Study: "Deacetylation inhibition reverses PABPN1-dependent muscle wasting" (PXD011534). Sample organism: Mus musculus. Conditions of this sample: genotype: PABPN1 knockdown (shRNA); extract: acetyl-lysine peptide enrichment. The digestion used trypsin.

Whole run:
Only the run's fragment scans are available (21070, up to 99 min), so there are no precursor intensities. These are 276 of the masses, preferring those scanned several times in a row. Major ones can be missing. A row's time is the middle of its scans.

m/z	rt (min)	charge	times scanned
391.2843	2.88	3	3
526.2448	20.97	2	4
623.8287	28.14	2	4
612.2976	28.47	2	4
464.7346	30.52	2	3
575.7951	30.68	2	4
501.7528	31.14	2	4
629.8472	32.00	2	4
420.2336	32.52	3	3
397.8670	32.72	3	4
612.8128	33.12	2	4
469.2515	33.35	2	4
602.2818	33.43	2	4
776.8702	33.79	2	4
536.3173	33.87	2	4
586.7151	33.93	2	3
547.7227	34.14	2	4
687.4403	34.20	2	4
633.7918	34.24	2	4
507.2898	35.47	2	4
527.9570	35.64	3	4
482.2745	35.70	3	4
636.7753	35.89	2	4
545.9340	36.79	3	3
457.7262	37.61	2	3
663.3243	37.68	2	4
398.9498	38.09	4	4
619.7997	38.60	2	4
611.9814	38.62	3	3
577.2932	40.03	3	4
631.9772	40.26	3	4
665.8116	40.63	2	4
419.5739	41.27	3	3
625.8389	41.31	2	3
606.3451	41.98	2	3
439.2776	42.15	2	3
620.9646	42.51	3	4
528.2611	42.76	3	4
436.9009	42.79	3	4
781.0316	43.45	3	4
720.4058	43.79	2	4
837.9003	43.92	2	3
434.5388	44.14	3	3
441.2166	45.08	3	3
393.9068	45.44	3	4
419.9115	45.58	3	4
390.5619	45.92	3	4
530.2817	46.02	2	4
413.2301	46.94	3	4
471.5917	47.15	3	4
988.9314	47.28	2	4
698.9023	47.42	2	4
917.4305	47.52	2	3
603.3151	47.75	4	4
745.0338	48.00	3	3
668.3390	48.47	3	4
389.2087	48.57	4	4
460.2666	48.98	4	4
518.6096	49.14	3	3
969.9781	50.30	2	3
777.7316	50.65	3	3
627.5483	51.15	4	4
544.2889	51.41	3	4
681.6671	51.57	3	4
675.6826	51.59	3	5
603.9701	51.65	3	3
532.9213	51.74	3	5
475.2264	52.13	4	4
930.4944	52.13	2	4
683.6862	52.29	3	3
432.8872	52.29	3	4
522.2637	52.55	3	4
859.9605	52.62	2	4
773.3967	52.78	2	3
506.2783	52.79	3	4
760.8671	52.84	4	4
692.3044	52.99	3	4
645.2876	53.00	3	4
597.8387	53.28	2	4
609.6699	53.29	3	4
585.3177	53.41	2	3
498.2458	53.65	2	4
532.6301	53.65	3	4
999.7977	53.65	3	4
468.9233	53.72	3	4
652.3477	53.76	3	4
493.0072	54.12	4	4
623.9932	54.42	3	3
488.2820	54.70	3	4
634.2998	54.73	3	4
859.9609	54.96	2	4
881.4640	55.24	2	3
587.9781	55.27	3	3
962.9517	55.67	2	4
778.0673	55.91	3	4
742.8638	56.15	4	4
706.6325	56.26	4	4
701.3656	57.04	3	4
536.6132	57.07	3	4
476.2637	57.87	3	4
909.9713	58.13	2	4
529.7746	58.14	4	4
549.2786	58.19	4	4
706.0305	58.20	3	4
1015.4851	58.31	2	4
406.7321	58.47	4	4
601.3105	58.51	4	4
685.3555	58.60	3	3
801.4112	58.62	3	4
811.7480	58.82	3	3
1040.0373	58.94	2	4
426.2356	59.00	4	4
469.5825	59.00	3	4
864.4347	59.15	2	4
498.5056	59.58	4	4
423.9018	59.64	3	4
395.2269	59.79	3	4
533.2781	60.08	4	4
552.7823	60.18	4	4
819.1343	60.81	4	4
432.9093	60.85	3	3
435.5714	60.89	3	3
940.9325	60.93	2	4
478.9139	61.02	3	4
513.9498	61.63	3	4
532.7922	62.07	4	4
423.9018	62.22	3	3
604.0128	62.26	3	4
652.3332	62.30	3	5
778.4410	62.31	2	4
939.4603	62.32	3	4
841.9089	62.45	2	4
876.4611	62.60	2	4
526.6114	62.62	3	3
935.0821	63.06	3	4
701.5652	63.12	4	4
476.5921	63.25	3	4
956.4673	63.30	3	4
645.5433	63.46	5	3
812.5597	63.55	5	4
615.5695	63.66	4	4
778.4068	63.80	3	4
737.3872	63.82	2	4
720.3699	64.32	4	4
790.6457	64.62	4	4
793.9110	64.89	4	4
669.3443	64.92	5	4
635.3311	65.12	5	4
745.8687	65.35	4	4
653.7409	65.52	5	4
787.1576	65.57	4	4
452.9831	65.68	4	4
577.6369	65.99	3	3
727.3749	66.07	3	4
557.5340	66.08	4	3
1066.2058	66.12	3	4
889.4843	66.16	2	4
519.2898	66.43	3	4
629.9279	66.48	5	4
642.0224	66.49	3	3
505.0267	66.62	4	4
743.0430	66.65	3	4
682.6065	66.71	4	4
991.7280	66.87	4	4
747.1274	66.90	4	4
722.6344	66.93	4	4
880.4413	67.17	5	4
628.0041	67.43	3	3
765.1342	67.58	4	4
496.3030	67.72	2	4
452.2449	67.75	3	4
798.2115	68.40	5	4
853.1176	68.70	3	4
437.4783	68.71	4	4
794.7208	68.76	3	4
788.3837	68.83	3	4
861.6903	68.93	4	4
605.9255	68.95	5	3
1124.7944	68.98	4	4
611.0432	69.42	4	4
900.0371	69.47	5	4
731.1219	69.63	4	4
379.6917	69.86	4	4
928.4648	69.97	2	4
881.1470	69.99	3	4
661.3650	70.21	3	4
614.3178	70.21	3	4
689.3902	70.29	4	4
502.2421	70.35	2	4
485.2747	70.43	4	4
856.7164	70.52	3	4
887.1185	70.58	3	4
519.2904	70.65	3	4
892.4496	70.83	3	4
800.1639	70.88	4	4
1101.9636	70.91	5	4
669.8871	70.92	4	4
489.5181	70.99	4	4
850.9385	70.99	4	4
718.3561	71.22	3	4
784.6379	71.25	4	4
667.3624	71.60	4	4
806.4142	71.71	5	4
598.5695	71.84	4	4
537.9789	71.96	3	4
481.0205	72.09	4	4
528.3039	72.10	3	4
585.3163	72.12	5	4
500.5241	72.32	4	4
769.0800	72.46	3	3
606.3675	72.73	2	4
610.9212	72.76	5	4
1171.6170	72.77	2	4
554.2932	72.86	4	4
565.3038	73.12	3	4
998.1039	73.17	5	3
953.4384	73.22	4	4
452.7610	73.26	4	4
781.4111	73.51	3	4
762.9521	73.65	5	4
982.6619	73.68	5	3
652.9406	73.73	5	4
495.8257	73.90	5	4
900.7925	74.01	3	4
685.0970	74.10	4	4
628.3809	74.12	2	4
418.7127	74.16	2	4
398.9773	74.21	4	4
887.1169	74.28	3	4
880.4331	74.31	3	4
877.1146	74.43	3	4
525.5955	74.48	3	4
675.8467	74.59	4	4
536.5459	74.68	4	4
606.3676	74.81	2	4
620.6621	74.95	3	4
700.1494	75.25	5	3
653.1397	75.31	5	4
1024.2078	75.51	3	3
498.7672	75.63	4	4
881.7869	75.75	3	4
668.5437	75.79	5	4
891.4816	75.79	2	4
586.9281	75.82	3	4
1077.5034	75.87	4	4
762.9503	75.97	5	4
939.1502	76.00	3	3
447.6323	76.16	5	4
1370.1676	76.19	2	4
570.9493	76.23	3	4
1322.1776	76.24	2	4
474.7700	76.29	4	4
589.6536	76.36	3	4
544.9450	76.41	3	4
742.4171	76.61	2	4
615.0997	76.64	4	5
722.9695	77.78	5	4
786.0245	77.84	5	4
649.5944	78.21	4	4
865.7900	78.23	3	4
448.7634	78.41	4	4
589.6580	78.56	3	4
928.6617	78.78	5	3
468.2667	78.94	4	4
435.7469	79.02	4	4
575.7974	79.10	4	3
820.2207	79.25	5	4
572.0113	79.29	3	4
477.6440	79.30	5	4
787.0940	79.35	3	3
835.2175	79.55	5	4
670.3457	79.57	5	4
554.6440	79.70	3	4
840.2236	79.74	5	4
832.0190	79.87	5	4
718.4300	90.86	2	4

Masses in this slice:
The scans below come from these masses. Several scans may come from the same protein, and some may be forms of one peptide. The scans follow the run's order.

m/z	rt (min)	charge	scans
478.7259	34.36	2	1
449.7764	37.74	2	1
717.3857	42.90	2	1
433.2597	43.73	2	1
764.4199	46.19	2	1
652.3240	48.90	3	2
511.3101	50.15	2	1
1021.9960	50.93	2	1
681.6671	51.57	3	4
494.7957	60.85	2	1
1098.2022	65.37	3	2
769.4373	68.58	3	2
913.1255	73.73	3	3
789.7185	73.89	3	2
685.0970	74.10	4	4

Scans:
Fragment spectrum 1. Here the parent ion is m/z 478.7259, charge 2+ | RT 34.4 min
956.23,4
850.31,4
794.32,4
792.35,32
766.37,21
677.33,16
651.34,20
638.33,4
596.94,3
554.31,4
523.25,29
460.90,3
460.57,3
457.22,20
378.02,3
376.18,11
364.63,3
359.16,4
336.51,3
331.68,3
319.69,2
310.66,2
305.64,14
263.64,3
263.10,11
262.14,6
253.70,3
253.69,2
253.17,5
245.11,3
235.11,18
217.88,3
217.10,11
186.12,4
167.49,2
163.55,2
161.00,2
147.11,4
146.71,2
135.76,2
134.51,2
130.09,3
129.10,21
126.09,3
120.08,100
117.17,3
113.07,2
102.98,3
Possible identities:
  FDK(ac)FNDK as its M+1 isotope | 90%
From: AMP deaminase 1 (Ampd1, Q3V1D3)
Fragment ions: 120.08 -> immonium F, 523.25 -> y_4, 129.10 -> y_1-H2O, 235.11 -> a_2, 263.10 -> b_2, 376.18 -> y_3, 262.14 -> y_2, 359.16 -> y_3-NH3, 147.11 -> y_1, 126.09 -> immonium K(ac)-NH3, 130.09 -> y_1-NH3, 245.11 -> y_2-NH3

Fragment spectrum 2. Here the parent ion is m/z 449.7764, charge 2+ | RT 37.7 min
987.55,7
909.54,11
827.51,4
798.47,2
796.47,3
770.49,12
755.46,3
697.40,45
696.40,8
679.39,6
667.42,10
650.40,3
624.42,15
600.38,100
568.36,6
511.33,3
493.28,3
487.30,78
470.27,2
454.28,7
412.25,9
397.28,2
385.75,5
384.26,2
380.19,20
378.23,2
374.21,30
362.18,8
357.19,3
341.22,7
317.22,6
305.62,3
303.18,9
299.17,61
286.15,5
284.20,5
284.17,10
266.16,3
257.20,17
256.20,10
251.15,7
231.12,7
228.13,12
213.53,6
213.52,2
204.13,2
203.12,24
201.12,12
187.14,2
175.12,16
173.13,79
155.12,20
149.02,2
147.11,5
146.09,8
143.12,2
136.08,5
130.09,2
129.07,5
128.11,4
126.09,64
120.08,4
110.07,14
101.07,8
Possible identities:
  AGK(ac)LLAQR | 99%
From: Thioredoxin reductase 2, mitochondrial (Txnrd2, Q9JLT4)
Fragment ions: 600.38 -> y_5, 487.30 -> y_4, 126.09 -> immonium K(ac)-NH3, 299.17 -> b_3, 374.21 -> y_3, 175.12 -> y_1, 228.13 -> GK(ac) internal, 770.49 -> y_6, 256.20 -> K(ac)L-CO internal, 303.18 -> y_2, 412.25 -> b_4, 101.07 -> a_2, 341.22 -> GK(ac)L internal, 129.07 -> b_2, 284.20 -> K(ac)L internal, 286.15 -> y_2-NH3, 385.75 -> y_6²⁺, 827.51 -> y_7, 357.19 -> y_3-NH3, 470.27 -> y_4-NH3, 143.12 -> immonium K(ac), 384.26 -> a_4, 397.28 -> K(ac)LL internal

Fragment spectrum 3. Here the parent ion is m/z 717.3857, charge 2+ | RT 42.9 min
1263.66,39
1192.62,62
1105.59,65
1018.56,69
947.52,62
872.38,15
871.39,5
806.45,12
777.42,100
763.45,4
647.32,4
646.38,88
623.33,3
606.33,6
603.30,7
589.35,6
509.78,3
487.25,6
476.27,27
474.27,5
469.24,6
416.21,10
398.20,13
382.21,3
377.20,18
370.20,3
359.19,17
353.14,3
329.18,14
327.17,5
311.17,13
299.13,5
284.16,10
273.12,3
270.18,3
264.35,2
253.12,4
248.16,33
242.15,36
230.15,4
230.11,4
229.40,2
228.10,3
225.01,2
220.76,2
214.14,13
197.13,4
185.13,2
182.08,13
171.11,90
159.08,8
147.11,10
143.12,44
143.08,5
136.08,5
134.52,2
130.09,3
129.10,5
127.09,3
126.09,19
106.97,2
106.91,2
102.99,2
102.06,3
Possible identities:
  VAASSAK(ac)MGLVETK | 99%
From: Methylglutaconyl-CoA hydratase, mitochondrial (Auh, Q9JLZ3)
Fragment ions: 777.42 -> y_7, 171.11 -> b_2, 646.38 -> y_6, 1018.56 -> y_9, 1105.59 -> y_10, 1192.62 -> y_11, 947.52 -> y_8, 143.12 -> a_2, 1263.66 -> y_12, 242.15 -> b_3, 248.16 -> y_2, 476.27 -> y_4, 126.09 -> immonium K(ac)-NH3, 377.20 -> y_3, 359.19 -> y_3-H2O, 329.18 -> b_4, 311.17 -> b_4-H2O, 398.20 -> b_5-H2O, 416.21 -> b_5, 147.11 -> y_1, 159.08 -> AS internal, 469.24 -> b_6-H2O, 487.25 -> b_6, 589.35 -> y_5, 474.27 -> y_8²⁺, 129.10 -> y_1-H2O, 143.08 -> AA internal, 230.11 -> AAS internal, 230.15 -> y_2-H2O, 130.09 -> y_1-NH3, 509.78 -> y_9²⁺, 623.33 -> y_12-H2O²⁺, 270.18 -> GLV internal, 102.06 -> immonium E

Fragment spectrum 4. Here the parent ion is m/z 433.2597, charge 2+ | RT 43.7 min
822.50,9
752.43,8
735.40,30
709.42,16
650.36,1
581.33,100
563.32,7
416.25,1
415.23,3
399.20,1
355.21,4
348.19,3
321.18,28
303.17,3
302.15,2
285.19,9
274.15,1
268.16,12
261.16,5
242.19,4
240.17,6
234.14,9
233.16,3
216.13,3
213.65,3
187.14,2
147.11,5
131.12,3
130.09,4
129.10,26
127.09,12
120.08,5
Possible identities:
  LK(ac)FLSSK as its M+1 isotope | 80%
  (ac)-LKFLSSK as its M+1 isotope | 5%
Same sequence; the site is what is uncertain.
From: AMP deaminase 1 (Ampd1, Q3V1D3)
Fragment ions, taking the likeliest candidate: 581.33 -> y_5, 321.18 -> y_3, 129.10 -> y_1-H2O, 234.14 -> y_2, 563.32 -> y_5-H2O, 147.11 -> y_1, 261.16 -> FL internal, 120.08 -> immonium F, 130.09 -> y_1-NH3, 233.16 -> FL-CO internal, 216.13 -> y_2-H2O, 303.17 -> y_3-H2O, 348.19 -> FLS internal, 416.25 -> y_4-H2O

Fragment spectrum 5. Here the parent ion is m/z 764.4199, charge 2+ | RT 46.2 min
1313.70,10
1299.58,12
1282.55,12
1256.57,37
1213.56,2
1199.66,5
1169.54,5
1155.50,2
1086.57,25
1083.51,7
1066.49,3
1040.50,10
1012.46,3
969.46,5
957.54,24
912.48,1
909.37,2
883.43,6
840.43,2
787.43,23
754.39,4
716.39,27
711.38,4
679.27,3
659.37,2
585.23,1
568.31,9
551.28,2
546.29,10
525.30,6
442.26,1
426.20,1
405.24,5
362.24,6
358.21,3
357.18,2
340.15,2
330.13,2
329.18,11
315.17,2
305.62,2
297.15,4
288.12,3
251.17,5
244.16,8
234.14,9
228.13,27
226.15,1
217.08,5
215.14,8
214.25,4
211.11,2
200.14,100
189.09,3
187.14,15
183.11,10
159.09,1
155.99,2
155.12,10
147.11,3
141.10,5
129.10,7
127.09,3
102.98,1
Possible identities:
  TLNLEK(ac)AGISTNPK | 99%
From: Thioredoxin reductase 2, mitochondrial (Txnrd2, Q9JLT4)
Fragment ions: 716.39 -> y_7, 1086.57 -> y_10, 957.54 -> y_9, 787.43 -> y_8, 187.14 -> a_2, 329.18 -> b_3, 546.29 -> y_5, 1313.70 -> y_12, 215.14 -> b_2, 244.16 -> y_2, 129.10 -> y_1-H2O, 1199.66 -> y_11, 358.21 -> y_3, 147.11 -> y_1, 357.18 -> NLE internal, 659.37 -> y_6, 226.15 -> y_2-H2O, 442.26 -> b_4

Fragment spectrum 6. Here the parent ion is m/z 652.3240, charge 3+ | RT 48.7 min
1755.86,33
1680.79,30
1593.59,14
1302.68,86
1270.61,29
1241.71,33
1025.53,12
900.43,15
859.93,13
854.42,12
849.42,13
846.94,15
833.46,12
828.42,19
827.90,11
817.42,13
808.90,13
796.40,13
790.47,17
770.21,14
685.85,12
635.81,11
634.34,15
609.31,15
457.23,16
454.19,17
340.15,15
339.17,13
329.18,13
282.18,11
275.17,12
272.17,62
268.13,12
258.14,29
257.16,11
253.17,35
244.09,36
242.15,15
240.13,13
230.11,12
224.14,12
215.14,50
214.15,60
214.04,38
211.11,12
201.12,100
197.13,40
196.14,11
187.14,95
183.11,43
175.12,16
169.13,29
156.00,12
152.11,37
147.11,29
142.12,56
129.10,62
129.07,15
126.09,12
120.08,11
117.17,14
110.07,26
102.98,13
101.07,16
Possible identities:
  EVGADLVEAK(ac)YQHAEPR as its M+1 isotope | 85%
From: AMP deaminase 1 (Ampd1, Q3V1D3)
Fragment ions: 201.12 -> a_2, 272.17 -> y_2, 244.09 -> GAD internal, 258.14 -> a_3, 1270.61 -> y_10, 110.07 -> immonium H, 454.19 -> b_5-H2O, 175.12 -> y_1, 457.23 -> DLVE internal, 101.07 -> immonium Q, 609.31 -> y_5, 900.43 -> y_7, 339.17 -> b_4-H2O, 268.13 -> b_3-H2O, 126.09 -> immonium K(ac)-NH3, 211.11 -> b_2-H2O, 854.42 -> y_15-H2O²⁺, 635.81 -> y_10²⁺

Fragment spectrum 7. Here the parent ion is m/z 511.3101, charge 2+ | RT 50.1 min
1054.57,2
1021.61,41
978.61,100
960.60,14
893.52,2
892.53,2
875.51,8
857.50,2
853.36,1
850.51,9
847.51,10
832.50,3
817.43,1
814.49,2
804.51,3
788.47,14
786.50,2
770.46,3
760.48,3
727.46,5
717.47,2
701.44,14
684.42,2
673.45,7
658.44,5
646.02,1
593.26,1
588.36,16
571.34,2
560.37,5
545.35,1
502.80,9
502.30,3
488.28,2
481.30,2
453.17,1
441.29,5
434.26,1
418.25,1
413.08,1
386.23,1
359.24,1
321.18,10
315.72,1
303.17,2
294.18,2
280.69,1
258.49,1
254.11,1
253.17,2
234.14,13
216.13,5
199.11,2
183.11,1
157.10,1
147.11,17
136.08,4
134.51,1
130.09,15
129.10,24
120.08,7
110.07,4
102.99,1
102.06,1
Possible identities:
  RLK(carb)FLSSK | 90%
From: AMP deaminase 1 (Ampd1, Q3V1D3)
Fragment ions: 1021.61 -> parent, 129.10 -> y_1-H2O, 147.11 -> y_1, 588.36 -> b_4, 130.09 -> y_1-NH3, 701.44 -> b_5, 788.47 -> b_6, 234.14 -> y_2, 321.18 -> y_3, 847.51 -> a_7, 502.80 -> parent-NH3²⁺, 875.51 -> b_7, 673.45 -> a_5, 120.08 -> immonium F, 216.13 -> y_2-H2O, 441.29 -> b_3, 560.37 -> a_4, 760.48 -> a_6, 502.30 -> parent-H2O²⁺, 770.46 -> b_6-H2O, 684.42 -> b_5-NH3, 571.34 -> b_4-NH3, 857.50 -> b_7-H2O, 303.17 -> y_3-H2O, 253.17 -> b_2-NH3, 386.23 -> b_6-NH3²⁺, 434.26 -> y_4

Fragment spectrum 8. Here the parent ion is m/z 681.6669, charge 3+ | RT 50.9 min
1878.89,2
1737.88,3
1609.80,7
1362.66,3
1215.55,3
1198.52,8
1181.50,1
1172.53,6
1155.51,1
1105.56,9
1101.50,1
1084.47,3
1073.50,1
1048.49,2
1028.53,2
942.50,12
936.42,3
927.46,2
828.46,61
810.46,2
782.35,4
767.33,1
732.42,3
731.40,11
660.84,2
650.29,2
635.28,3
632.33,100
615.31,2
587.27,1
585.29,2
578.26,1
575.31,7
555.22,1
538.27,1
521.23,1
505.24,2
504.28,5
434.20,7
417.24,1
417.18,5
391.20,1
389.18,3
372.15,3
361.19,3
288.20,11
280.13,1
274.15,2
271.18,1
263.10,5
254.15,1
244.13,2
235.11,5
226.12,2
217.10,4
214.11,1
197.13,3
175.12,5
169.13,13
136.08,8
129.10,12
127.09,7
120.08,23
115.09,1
Possible identities:
  FDKFNDK(carb)YNPVGASELR | 90%
From: AMP deaminase 1 (Ampd1, Q3V1D3)
Fragment ions: 632.33 -> y_6, 828.46 -> y_8, 120.08 -> immonium F, 169.13 -> PV-CO internal, 942.50 -> y_9, 731.40 -> y_7, 288.20 -> y_2, 1105.56 -> y_10, 136.08 -> immonium Y, 1198.52 -> b_9-NH3, 575.31 -> y_5, 263.10 -> b_2, 175.12 -> y_1, 504.28 -> y_4, 235.11 -> a_2, 197.13 -> PV internal, 1215.55 -> b_9, 1084.47 -> b_8-NH3, 635.28 -> b_5-NH3, 244.13 -> y_4-NH3²⁺, 615.31 -> y_6-NH3, 1878.89 -> y_16-NH3, 505.24 -> DKFN internal, 767.33 -> b_6, 538.27 -> b_4, 1073.50 -> a_8, 271.18 -> y_2-NH3, 391.20 -> b_3, 1101.50 -> b_8, 417.24 -> y_3, 254.15 -> PVG internal

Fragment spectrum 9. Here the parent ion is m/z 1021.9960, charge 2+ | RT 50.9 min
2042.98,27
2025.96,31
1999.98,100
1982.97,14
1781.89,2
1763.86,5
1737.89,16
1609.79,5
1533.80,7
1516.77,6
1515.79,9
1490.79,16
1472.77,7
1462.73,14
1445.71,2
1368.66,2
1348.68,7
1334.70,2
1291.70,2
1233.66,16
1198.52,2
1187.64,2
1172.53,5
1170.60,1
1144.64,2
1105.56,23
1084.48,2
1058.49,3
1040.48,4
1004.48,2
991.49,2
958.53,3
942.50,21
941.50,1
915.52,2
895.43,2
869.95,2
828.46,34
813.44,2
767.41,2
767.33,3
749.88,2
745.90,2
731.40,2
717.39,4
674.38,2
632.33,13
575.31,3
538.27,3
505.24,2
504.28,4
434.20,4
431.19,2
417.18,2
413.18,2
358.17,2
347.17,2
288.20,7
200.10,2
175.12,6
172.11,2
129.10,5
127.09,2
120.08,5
The same neutral mass as scan 8, in a different charge state and at about the same time. A modification may sit on another residue here, which would move the fragments between the two sites. Recurring here: scan 8's y_2, y_4, y_5, y_6, y_7, y_8, y_9 and y_10.
Possible identities:
  FDK(carb)FNDKYNPVGASELR | 70%
  (carb)-FDKFNDKYNPVGASELR | 20%
Same sequence; the site is what is uncertain.
From: AMP deaminase 1 (Ampd1, Q3V1D3)
Fragment ions, taking the likeliest candidate: 828.46 -> y_8, 2042.98 -> parent, 1105.56 -> y_10, 942.50 -> y_9, 1233.66 -> y_11, 1462.73 -> y_13, 632.33 -> y_6, 1348.68 -> y_12, 288.20 -> y_2, 175.12 -> y_1, 1609.79 -> y_14, 1763.86 -> y_15-NH3, 120.08 -> immonium F, 504.28 -> y_4, 434.20 -> b_3, 575.31 -> y_5, 1084.48 -> b_8-NH3, 358.17 -> NDK internal, 1198.52 -> b_9-NH3, 417.18 -> b_3-NH3, 505.24 -> FNDK internal, 1445.71 -> y_13-NH3, 731.40 -> y_7

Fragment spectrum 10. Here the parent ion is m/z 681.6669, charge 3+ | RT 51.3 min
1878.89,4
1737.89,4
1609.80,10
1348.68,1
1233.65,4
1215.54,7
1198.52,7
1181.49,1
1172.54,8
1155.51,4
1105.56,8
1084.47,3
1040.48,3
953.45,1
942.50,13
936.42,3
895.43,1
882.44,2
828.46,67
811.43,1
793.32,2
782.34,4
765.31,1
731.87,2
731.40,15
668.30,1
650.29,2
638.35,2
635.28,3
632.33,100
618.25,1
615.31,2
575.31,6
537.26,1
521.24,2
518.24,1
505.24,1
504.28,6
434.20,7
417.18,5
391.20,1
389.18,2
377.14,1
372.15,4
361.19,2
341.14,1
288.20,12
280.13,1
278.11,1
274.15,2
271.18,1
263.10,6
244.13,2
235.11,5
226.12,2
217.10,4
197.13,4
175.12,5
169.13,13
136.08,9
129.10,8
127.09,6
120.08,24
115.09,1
Same precursor as scan 8 and at about the same time. A modification may sit on another residue here, which would move the fragments between the two sites. The peaks in common include that scan's y_2, y_4, y_5, y_6, y_7, y_8, y_9 and y_10.
Possible identities:
  FDK(carb)FNDKYNPVGASELR | 90%
From: AMP deaminase 1 (Ampd1, Q3V1D3)
Fragment ions: 632.33 -> y_6, 828.46 -> y_8, 120.08 -> immonium F, 731.40 -> y_7, 942.50 -> y_9, 169.13 -> PV-CO internal, 288.20 -> y_2, 1609.80 -> y_14, 136.08 -> immonium Y, 1105.56 -> y_10, 1215.54 -> b_9, 1198.52 -> b_9-NH3, 434.20 -> b_3, 575.31 -> y_5, 263.10 -> b_2, 504.28 -> y_4, 417.18 -> b_3-NH3, 235.11 -> a_2, 175.12 -> y_1, 197.13 -> PV internal, 1233.65 -> y_11, 1878.89 -> y_16-NH3, 1084.47 -> b_8-NH3, 731.87 -> y_13²⁺, 244.13 -> y_4-NH3²⁺, 793.32 -> b_6-NH3, 882.44 -> y_15-NH3²⁺, 521.24 -> NDKY internal, 615.31 -> y_6-NH3, 505.24 -> FNDK internal, 271.18 -> y_2-NH3, 811.43 -> y_8-NH3, 278.11 -> YN internal, 377.14 -> FND internal, 1348.68 -> y_12

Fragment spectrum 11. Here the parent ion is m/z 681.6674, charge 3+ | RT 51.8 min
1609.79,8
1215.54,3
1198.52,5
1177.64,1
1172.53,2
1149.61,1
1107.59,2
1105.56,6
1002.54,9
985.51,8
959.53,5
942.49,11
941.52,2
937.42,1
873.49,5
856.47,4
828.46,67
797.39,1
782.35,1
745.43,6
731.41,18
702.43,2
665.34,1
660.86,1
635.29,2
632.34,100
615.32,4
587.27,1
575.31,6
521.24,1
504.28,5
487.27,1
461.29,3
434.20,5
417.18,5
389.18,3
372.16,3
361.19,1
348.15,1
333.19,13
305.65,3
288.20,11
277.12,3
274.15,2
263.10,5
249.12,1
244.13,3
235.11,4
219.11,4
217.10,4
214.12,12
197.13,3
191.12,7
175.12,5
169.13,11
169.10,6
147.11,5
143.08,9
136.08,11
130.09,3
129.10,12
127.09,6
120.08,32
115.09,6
The same precursor as scan 8. A modification may sit on another residue here, which would move the fragments between the two sites. The peaks in common include scan 8's y_2, y_4, y_5, y_6, y_7, y_8, y_9 and y_10.
Possible identities:
  FDK(carb)FNDKYNPVGASELR | 90%
From: AMP deaminase 1 (Ampd1, Q3V1D3)
Fragment ions: 632.34 -> y_6, 828.46 -> y_8, 120.08 -> immonium F, 731.41 -> y_7, 169.13 -> PV-CO internal, 942.49 -> y_9, 136.08 -> immonium Y, 288.20 -> y_2, 1609.79 -> y_14, 1105.56 -> y_10, 575.31 -> y_5, 417.18 -> b_3-NH3, 263.10 -> b_2, 175.12 -> y_1, 434.20 -> b_3, 1198.52 -> b_9-NH3, 504.28 -> y_4, 235.11 -> a_2, 1215.54 -> b_9, 197.13 -> PV internal, 244.13 -> y_4-NH3²⁺, 521.24 -> NDKY internal

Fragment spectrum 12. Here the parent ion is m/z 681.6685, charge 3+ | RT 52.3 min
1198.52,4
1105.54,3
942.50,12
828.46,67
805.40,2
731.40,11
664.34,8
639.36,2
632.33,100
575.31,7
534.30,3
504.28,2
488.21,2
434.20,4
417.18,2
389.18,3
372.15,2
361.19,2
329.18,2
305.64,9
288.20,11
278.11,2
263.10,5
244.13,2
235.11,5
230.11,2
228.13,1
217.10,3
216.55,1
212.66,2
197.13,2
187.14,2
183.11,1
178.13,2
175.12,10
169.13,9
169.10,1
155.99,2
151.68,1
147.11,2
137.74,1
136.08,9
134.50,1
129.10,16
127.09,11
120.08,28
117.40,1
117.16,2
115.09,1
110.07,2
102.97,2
Possible identities:
  FDK(ac)FNDKYNPVGASELR as its M+1 isotope | 95%
From: AMP deaminase 1 (Ampd1, Q3V1D3)
Fragment ions: 632.33 -> y_6, 828.46 -> y_8, 120.08 -> immonium F, 942.50 -> y_9, 731.40 -> y_7, 288.20 -> y_2, 175.12 -> y_1, 169.13 -> PV-CO internal, 136.08 -> immonium Y, 575.31 -> y_5, 235.11 -> a_2, 263.10 -> b_2, 504.28 -> y_4, 805.40 -> y_14²⁺, 278.11 -> YN internal, 244.13 -> y_4-NH3²⁺, 197.13 -> PV internal, 228.13 -> VGA internal

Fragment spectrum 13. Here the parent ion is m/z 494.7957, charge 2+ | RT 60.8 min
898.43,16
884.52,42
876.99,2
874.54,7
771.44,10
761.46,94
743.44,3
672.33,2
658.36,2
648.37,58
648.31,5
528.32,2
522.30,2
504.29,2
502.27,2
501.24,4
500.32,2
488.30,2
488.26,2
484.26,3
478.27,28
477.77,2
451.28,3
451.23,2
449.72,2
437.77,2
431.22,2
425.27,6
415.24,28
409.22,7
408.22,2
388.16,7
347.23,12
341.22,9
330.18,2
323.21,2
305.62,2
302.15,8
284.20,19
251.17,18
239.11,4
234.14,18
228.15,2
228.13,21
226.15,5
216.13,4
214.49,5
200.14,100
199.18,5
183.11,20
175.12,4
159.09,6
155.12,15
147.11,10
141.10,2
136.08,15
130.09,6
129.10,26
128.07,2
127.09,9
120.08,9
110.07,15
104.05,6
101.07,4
Possible identities:
  NLLK(ac)MLSK | 99%
From: Methylglutaconyl-CoA hydratase, mitochondrial (Auh, Q9JLZ3)
Fragment ions: 200.14 -> a_2, 761.46 -> y_6, 648.37 -> y_5, 478.27 -> y_4, 415.24 -> LK(ac)M internal, 129.10 -> y_1-H2O, 228.13 -> b_2, 284.20 -> LK(ac) internal, 234.14 -> y_2, 347.23 -> y_3, 147.11 -> y_1, 341.22 -> b_3, 302.15 -> K(ac)M internal, 874.54 -> y_7, 104.05 -> immonium M, 130.09 -> y_1-NH3, 216.13 -> y_2-H2O, 743.44 -> y_6-H2O, 528.32 -> LLK(ac)M internal, 323.21 -> b_3-H2O, 502.27 -> K(ac)MLS internal, 437.77 -> y_7²⁺

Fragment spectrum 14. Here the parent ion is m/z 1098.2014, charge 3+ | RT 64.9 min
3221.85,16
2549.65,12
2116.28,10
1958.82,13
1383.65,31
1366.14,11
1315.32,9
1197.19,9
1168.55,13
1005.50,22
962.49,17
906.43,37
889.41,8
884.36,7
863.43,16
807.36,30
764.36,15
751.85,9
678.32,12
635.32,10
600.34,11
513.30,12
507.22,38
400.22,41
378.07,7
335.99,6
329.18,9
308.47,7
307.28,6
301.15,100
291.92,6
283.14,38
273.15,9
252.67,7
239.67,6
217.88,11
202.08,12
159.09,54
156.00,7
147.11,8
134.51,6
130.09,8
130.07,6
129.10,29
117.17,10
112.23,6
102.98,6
Possible identities: no reliable match

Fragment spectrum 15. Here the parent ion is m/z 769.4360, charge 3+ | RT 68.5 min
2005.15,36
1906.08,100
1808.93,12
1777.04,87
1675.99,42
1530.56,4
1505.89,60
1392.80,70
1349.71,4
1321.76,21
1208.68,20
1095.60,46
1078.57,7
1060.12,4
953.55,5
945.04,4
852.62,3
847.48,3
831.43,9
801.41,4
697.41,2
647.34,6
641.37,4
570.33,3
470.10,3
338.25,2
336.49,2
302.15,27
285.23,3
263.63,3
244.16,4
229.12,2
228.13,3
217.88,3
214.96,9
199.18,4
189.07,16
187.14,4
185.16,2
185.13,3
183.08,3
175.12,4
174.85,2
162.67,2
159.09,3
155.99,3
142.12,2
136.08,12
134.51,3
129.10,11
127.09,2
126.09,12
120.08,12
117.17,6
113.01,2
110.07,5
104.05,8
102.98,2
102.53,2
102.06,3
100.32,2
Possible identities:
  MGLVETK(ac)LAIIPGGGGTQRLPR | 99%
From: Methylglutaconyl-CoA hydratase, mitochondrial (Auh, Q9JLZ3)
Fragment ions: 1906.08 -> y_18, 1777.04 -> y_17, 1392.80 -> y_14, 1505.89 -> y_15, 1095.60 -> y_11, 1675.99 -> y_16, 2005.15 -> y_19, 302.15 -> b_3, 1321.76 -> y_13, 1208.68 -> y_12, 189.07 -> b_2, 126.09 -> immonium K(ac)-NH3, 104.05 -> immonium M, 1078.57 -> y_11-NH3, 953.55 -> y_18²⁺, 945.04 -> y_18-NH3²⁺, 175.12 -> y_1, 801.41 -> b_7, 102.06 -> immonium E, 185.13 -> LA internal, 229.12 -> VE internal

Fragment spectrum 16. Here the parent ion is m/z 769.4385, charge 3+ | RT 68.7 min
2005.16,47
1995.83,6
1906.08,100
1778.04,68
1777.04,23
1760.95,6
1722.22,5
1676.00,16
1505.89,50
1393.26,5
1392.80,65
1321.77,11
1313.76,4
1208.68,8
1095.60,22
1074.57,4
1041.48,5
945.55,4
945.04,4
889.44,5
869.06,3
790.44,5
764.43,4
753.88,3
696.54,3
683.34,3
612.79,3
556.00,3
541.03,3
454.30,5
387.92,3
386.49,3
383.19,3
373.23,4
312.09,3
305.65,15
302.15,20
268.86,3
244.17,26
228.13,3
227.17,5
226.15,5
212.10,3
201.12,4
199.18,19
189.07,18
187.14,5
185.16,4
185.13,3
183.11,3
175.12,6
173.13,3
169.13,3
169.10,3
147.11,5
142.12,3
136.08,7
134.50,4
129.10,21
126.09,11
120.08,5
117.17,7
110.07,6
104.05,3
The same precursor as scan 15 and at about the same time. The peaks in common include that scan's y_12, y_13, y_14, y_15, y_16, y_17, y_18 and y_19.
Possible identities:
  MGLVETK(ac)LAIIPGGGGTQRLPR | 99%
From: Methylglutaconyl-CoA hydratase, mitochondrial (Auh, Q9JLZ3)
Fragment ions: 1906.08 -> y_18, 1392.80 -> y_14, 1505.89 -> y_15, 2005.16 -> y_19, 1777.04 -> y_17, 1095.60 -> y_11, 302.15 -> b_3, 199.18 -> II-CO internal, 189.07 -> b_2, 1676.00 -> y_16, 126.09 -> immonium K(ac)-NH3, 1321.77 -> y_13, 1208.68 -> y_12, 175.12 -> y_1, 227.17 -> II internal, 945.04 -> y_18-NH3²⁺, 104.05 -> immonium M, 212.10 -> PGG internal, 185.13 -> LA internal

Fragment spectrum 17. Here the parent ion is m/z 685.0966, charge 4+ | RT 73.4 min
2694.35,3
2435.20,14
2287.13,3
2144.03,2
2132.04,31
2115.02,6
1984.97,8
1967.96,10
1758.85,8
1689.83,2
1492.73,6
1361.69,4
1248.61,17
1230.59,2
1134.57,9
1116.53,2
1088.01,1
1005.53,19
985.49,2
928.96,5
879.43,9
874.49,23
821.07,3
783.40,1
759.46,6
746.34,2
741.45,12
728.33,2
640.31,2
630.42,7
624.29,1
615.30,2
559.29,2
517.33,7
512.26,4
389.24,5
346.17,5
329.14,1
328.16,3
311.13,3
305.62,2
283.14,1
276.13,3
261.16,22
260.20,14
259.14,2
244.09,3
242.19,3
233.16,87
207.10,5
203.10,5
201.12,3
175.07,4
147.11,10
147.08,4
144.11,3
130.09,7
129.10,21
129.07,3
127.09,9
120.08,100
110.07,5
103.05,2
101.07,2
Possible identities:
  FLSSK(carb)FQVHQMLNEMDELKELK | 90%
From: AMP deaminase 1 (Ampd1, Q3V1D3)
Fragment ions: 120.08 -> immonium F, 233.16 -> a_2, 2132.04 -> y_17, 874.49 -> y_7, 261.16 -> b_2, 129.10 -> y_1-H2O, 1005.53 -> y_8, 1248.61 -> y_10, 260.20 -> y_2, 741.45 -> y_6-H2O, 1967.96 -> y_16-NH3, 147.11 -> y_1, 1134.57 -> y_9, 879.43 -> y_14²⁺, 1984.97 -> y_16, 517.33 -> y_4, 630.42 -> y_5, 130.09 -> y_1-NH3, 759.46 -> y_6, 2115.02 -> y_17-NH3, 1492.73 -> y_12, 110.07 -> immonium H, 346.17 -> SSK(carb) internal, 389.24 -> y_3, 928.96 -> y_15²⁺, 147.08 -> SS-CO internal, 175.07 -> SS internal, 1361.69 -> y_11, 512.26 -> FQVH internal, 242.19 -> y_2-H2O, 328.16 -> SSK(carb)-H2O internal, 276.13 -> FQ internal, 244.09 -> NE internal, 201.12 -> LS internal, 101.07 -> immonium Q, 559.29 -> b_9²⁺, 259.14 -> SK(carb) internal, 1230.59 -> y_10-H2O

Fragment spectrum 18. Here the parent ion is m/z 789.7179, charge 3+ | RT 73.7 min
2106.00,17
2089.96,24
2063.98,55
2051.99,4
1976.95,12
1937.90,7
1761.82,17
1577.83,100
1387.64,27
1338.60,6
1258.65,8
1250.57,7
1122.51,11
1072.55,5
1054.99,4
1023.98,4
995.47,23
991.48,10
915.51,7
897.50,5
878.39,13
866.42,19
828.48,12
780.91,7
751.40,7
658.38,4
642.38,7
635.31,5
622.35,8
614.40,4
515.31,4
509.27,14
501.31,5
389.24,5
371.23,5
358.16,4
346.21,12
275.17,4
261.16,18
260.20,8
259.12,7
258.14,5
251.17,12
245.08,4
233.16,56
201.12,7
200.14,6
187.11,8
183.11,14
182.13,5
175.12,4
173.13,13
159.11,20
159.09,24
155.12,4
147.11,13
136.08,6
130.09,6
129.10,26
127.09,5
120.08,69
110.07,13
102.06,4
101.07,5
Possible identities:
  FLSSK(ac)FQVHQMLNEMDELK as its M+1 isotope | 99%
From: AMP deaminase 1 (Ampd1, Q3V1D3)
Fragment ions: 120.08 -> immonium F, 233.16 -> a_2, 1387.64 -> y_11, 129.10 -> y_1-H2O, 866.42 -> b_14²⁺, 261.16 -> b_2, 1761.82 -> y_14, 2106.00 -> y_17, 183.11 -> LS-H2O internal, 878.39 -> y_7, 110.07 -> immonium H, 147.11 -> y_1, 173.13 -> LS-CO internal, 1122.51 -> y_9, 991.48 -> y_8, 260.20 -> y_2, 201.12 -> LS internal, 1250.57 -> y_10, 130.09 -> y_1-NH3, 635.31 -> y_5, 258.14 -> SK(ac) internal, 101.07 -> immonium Q, 389.24 -> y_3, 371.23 -> y_3-H2O, 245.08 -> DE internal, 358.16 -> DEL internal, 102.06 -> immonium E

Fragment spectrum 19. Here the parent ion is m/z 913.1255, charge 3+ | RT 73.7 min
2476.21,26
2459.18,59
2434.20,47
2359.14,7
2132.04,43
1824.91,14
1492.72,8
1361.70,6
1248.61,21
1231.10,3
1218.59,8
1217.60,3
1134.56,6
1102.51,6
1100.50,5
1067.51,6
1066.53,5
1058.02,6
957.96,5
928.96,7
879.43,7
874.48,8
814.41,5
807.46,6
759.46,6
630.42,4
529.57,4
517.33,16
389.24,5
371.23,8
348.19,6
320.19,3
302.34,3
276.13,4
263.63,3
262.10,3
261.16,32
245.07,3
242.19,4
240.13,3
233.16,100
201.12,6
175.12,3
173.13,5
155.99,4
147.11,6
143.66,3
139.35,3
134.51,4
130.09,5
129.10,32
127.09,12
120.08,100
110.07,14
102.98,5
Possible identities:
  FLSSK(ac)FQVHQMLNEMDELKELK as its M+1 isotope | 99%
From: AMP deaminase 1 (Ampd1, Q3V1D3)
Fragment ions: 233.16 -> a_2, 120.08 -> immonium F, 2459.18 -> b_20-H2O, 2132.04 -> y_17, 129.10 -> y_1-H2O, 261.16 -> b_2, 2476.21 -> y_20, 1248.61 -> y_10, 517.33 -> y_4, 110.07 -> immonium H, 874.48 -> y_7, 1492.72 -> y_12, 371.23 -> y_3-H2O, 879.43 -> y_14²⁺, 928.96 -> y_15²⁺, 759.46 -> y_6, 1134.56 -> y_9, 348.19 -> b_3, 201.12 -> LS internal, 147.11 -> y_1, 1058.02 -> y_17-NH3²⁺, 1361.70 -> y_11, 130.09 -> y_1-NH3, 173.13 -> LS-CO internal, 1066.53 -> y_17²⁺, 389.24 -> y_3, 276.13 -> FQ internal, 630.42 -> y_5, 242.19 -> y_2-H2O, 320.19 -> a_3, 245.07 -> DE internal

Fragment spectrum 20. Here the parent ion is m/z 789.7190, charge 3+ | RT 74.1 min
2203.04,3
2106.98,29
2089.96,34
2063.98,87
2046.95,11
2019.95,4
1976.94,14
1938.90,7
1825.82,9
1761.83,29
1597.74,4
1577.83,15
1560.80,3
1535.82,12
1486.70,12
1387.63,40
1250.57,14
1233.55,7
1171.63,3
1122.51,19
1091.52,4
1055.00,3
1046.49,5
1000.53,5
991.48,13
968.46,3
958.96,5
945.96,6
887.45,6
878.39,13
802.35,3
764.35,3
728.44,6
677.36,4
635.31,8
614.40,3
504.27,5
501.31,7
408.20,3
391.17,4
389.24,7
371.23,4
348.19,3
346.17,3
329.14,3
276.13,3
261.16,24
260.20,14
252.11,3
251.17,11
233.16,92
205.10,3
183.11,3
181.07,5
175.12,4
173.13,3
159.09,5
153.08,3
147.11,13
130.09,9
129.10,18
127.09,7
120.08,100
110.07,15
Possible identities:
  FLSSK(ac)FQVHQMLNEMDELK as its M+1 isotope | 99%
From: AMP deaminase 1 (Ampd1, Q3V1D3)
Fragment ions: 120.08 -> immonium F, 233.16 -> a_2, 1387.63 -> y_11, 1761.83 -> y_14, 261.16 -> b_2, 1122.51 -> y_9, 129.10 -> y_1-H2O, 110.07 -> immonium H, 260.20 -> y_2, 1250.57 -> y_10, 991.48 -> y_8, 147.11 -> y_1, 878.39 -> y_7, 1486.70 -> y_12, 130.09 -> y_1-NH3, 635.31 -> y_5, 1233.55 -> y_10-NH3, 389.24 -> y_3, 504.27 -> y_4, 371.23 -> y_3-H2O, 1597.74 -> y_13-NH3, 348.19 -> b_3, 764.35 -> y_6, 276.13 -> FQ internal

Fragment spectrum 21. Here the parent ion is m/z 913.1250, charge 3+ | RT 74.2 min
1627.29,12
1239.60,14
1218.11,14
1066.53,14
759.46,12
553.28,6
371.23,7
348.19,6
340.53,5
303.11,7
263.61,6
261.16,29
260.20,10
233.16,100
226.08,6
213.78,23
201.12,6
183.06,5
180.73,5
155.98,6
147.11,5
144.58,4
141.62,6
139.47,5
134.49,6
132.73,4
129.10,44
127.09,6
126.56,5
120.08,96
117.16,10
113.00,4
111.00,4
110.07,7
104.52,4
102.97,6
Possible identities:
  FLSSK(ac)FQVHQMLNEMDELKELK as its M+1 isotope | 90%
From: AMP deaminase 1 (Ampd1, Q3V1D3)
Fragment ions: 233.16 -> a_2, 120.08 -> immonium F, 129.10 -> y_1-H2O, 261.16 -> b_2, 1066.53 -> y_17²⁺, 759.46 -> y_6, 260.20 -> y_2, 110.07 -> immonium H, 371.23 -> y_3-H2O, 201.12 -> LS internal, 348.19 -> b_3, 147.11 -> y_1

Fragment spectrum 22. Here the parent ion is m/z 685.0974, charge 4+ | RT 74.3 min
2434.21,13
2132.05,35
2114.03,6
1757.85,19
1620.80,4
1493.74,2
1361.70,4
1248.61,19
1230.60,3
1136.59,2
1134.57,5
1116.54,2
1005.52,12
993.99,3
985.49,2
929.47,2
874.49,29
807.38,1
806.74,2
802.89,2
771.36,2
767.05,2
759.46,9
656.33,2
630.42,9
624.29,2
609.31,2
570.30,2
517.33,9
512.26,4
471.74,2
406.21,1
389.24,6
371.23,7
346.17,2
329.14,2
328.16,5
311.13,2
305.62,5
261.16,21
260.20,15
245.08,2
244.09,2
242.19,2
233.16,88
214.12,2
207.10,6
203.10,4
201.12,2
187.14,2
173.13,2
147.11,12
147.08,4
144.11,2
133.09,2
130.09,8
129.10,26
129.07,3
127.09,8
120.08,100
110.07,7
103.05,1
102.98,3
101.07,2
Possible identities:
  FLSSK(ac)FQVHQMLNEMDELKELK as its M+1 isotope | 98%
From: AMP deaminase 1 (Ampd1, Q3V1D3)
Fragment ions: 120.08 -> immonium F, 233.16 -> a_2, 2132.05 -> y_17, 874.49 -> y_7, 129.10 -> y_1-H2O, 261.16 -> b_2, 1248.61 -> y_10, 1757.85 -> y_14, 260.20 -> y_2, 147.11 -> y_1, 1005.52 -> y_8, 517.33 -> y_4, 630.42 -> y_5, 759.46 -> y_6, 130.09 -> y_1-NH3, 371.23 -> y_3-H2O, 110.07 -> immonium H, 389.24 -> y_3, 2114.03 -> y_17-H2O, 1134.57 -> y_9, 1361.70 -> y_11, 1620.80 -> y_13, 1230.60 -> y_10-H2O, 242.19 -> y_2-H2O, 244.09 -> NE internal, 101.07 -> immonium Q, 201.12 -> LS internal, 245.08 -> DE internal, 173.13 -> LS-CO internal

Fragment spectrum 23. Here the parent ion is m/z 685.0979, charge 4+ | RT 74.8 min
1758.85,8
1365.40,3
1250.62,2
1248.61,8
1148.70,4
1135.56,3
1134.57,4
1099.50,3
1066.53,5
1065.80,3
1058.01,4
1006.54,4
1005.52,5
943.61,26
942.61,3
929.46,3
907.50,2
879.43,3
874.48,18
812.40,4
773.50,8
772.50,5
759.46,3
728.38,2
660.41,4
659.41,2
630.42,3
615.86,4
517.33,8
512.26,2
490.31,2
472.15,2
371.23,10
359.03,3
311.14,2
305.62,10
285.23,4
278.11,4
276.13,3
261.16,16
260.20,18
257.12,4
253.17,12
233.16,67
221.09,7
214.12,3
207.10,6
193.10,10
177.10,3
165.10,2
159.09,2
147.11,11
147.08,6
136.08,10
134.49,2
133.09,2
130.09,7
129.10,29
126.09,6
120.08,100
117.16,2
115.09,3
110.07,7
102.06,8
Possible identities:
  FLSSK(ac)FQVHQMLNEMDELKELK as its M+1 isotope | 99%
From: AMP deaminase 1 (Ampd1, Q3V1D3)
Fragment ions: 120.08 -> immonium F, 233.16 -> a_2, 129.10 -> y_1-H2O, 874.48 -> y_7, 260.20 -> y_2, 261.16 -> b_2, 147.11 -> y_1, 371.23 -> y_3-H2O, 102.06 -> immonium E, 1248.61 -> y_10, 517.33 -> y_4, 130.09 -> y_1-NH3, 110.07 -> immonium H, 126.09 -> immonium K(ac)-NH3, 1005.52 -> y_8, 1066.53 -> y_17²⁺, 1134.57 -> y_9, 1058.01 -> y_17-NH3²⁺, 879.43 -> y_14²⁺, 630.42 -> y_5, 759.46 -> y_6, 276.13 -> FQ internal

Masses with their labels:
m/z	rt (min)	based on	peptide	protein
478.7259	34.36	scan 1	FDK(ac)FNDK as its M+1 isotope	Ampd1
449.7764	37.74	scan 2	AGK(ac)LLAQR	Txnrd2
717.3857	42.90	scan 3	VAASSAK(ac)MGLVETK	Auh
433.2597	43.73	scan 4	LK(ac)FLSSK as its M+1 isotope (site uncertain)	Ampd1
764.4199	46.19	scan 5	TLNLEK(ac)AGISTNPK	Txnrd2
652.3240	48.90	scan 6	EVGADLVEAK(ac)YQHAEPR as its M+1 isotope	Ampd1
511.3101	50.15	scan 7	RLK(carb)FLSSK	Ampd1
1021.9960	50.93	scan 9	FDK(carb)FNDKYNPVGASELR (site uncertain)	Ampd1
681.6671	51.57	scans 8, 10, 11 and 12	FDK(ac)FNDKYNPVGASELR as its M+1 isotope	Ampd1
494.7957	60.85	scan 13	NLLK(ac)MLSK	Auh
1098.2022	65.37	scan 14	no label	-
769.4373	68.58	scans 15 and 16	MGLVETK(ac)LAIIPGGGGTQRLPR	Auh
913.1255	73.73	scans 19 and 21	FLSSK(ac)FQVHQMLNEMDELKELK as its M+1 isotope	Ampd1
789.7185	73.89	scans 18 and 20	FLSSK(ac)FQVHQMLNEMDELK as its M+1 isotope	Ampd1
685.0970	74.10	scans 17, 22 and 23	FLSSK(ac)FQVHQMLNEMDELKELK as its M+1 isotope	Ampd1

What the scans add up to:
- Scans 1, 4, 6, 7, 8, 9, 10, 11, 12, 17, 18, 19, 20, 21, 22 and 23: 7 peptides of AMP deaminase 1 (Ampd1, Q3V1D3). These scans cover residues 261-285, 370-386 and 407-423 of its 745 residues.
- Scans 2 and 5: 2 peptides of Thioredoxin reductase 2, mitochondrial (Txnrd2, Q9JLT4). These scans cover residues 324-337 and 374-381 of its 524 residues.
- Scans 3, 13, 15 and 16: 3 peptides of Methylglutaconyl-CoA hydratase, mitochondrial (Auh, Q9JLZ3). These scans cover residues 81-88 and 173-201 of its 314 residues.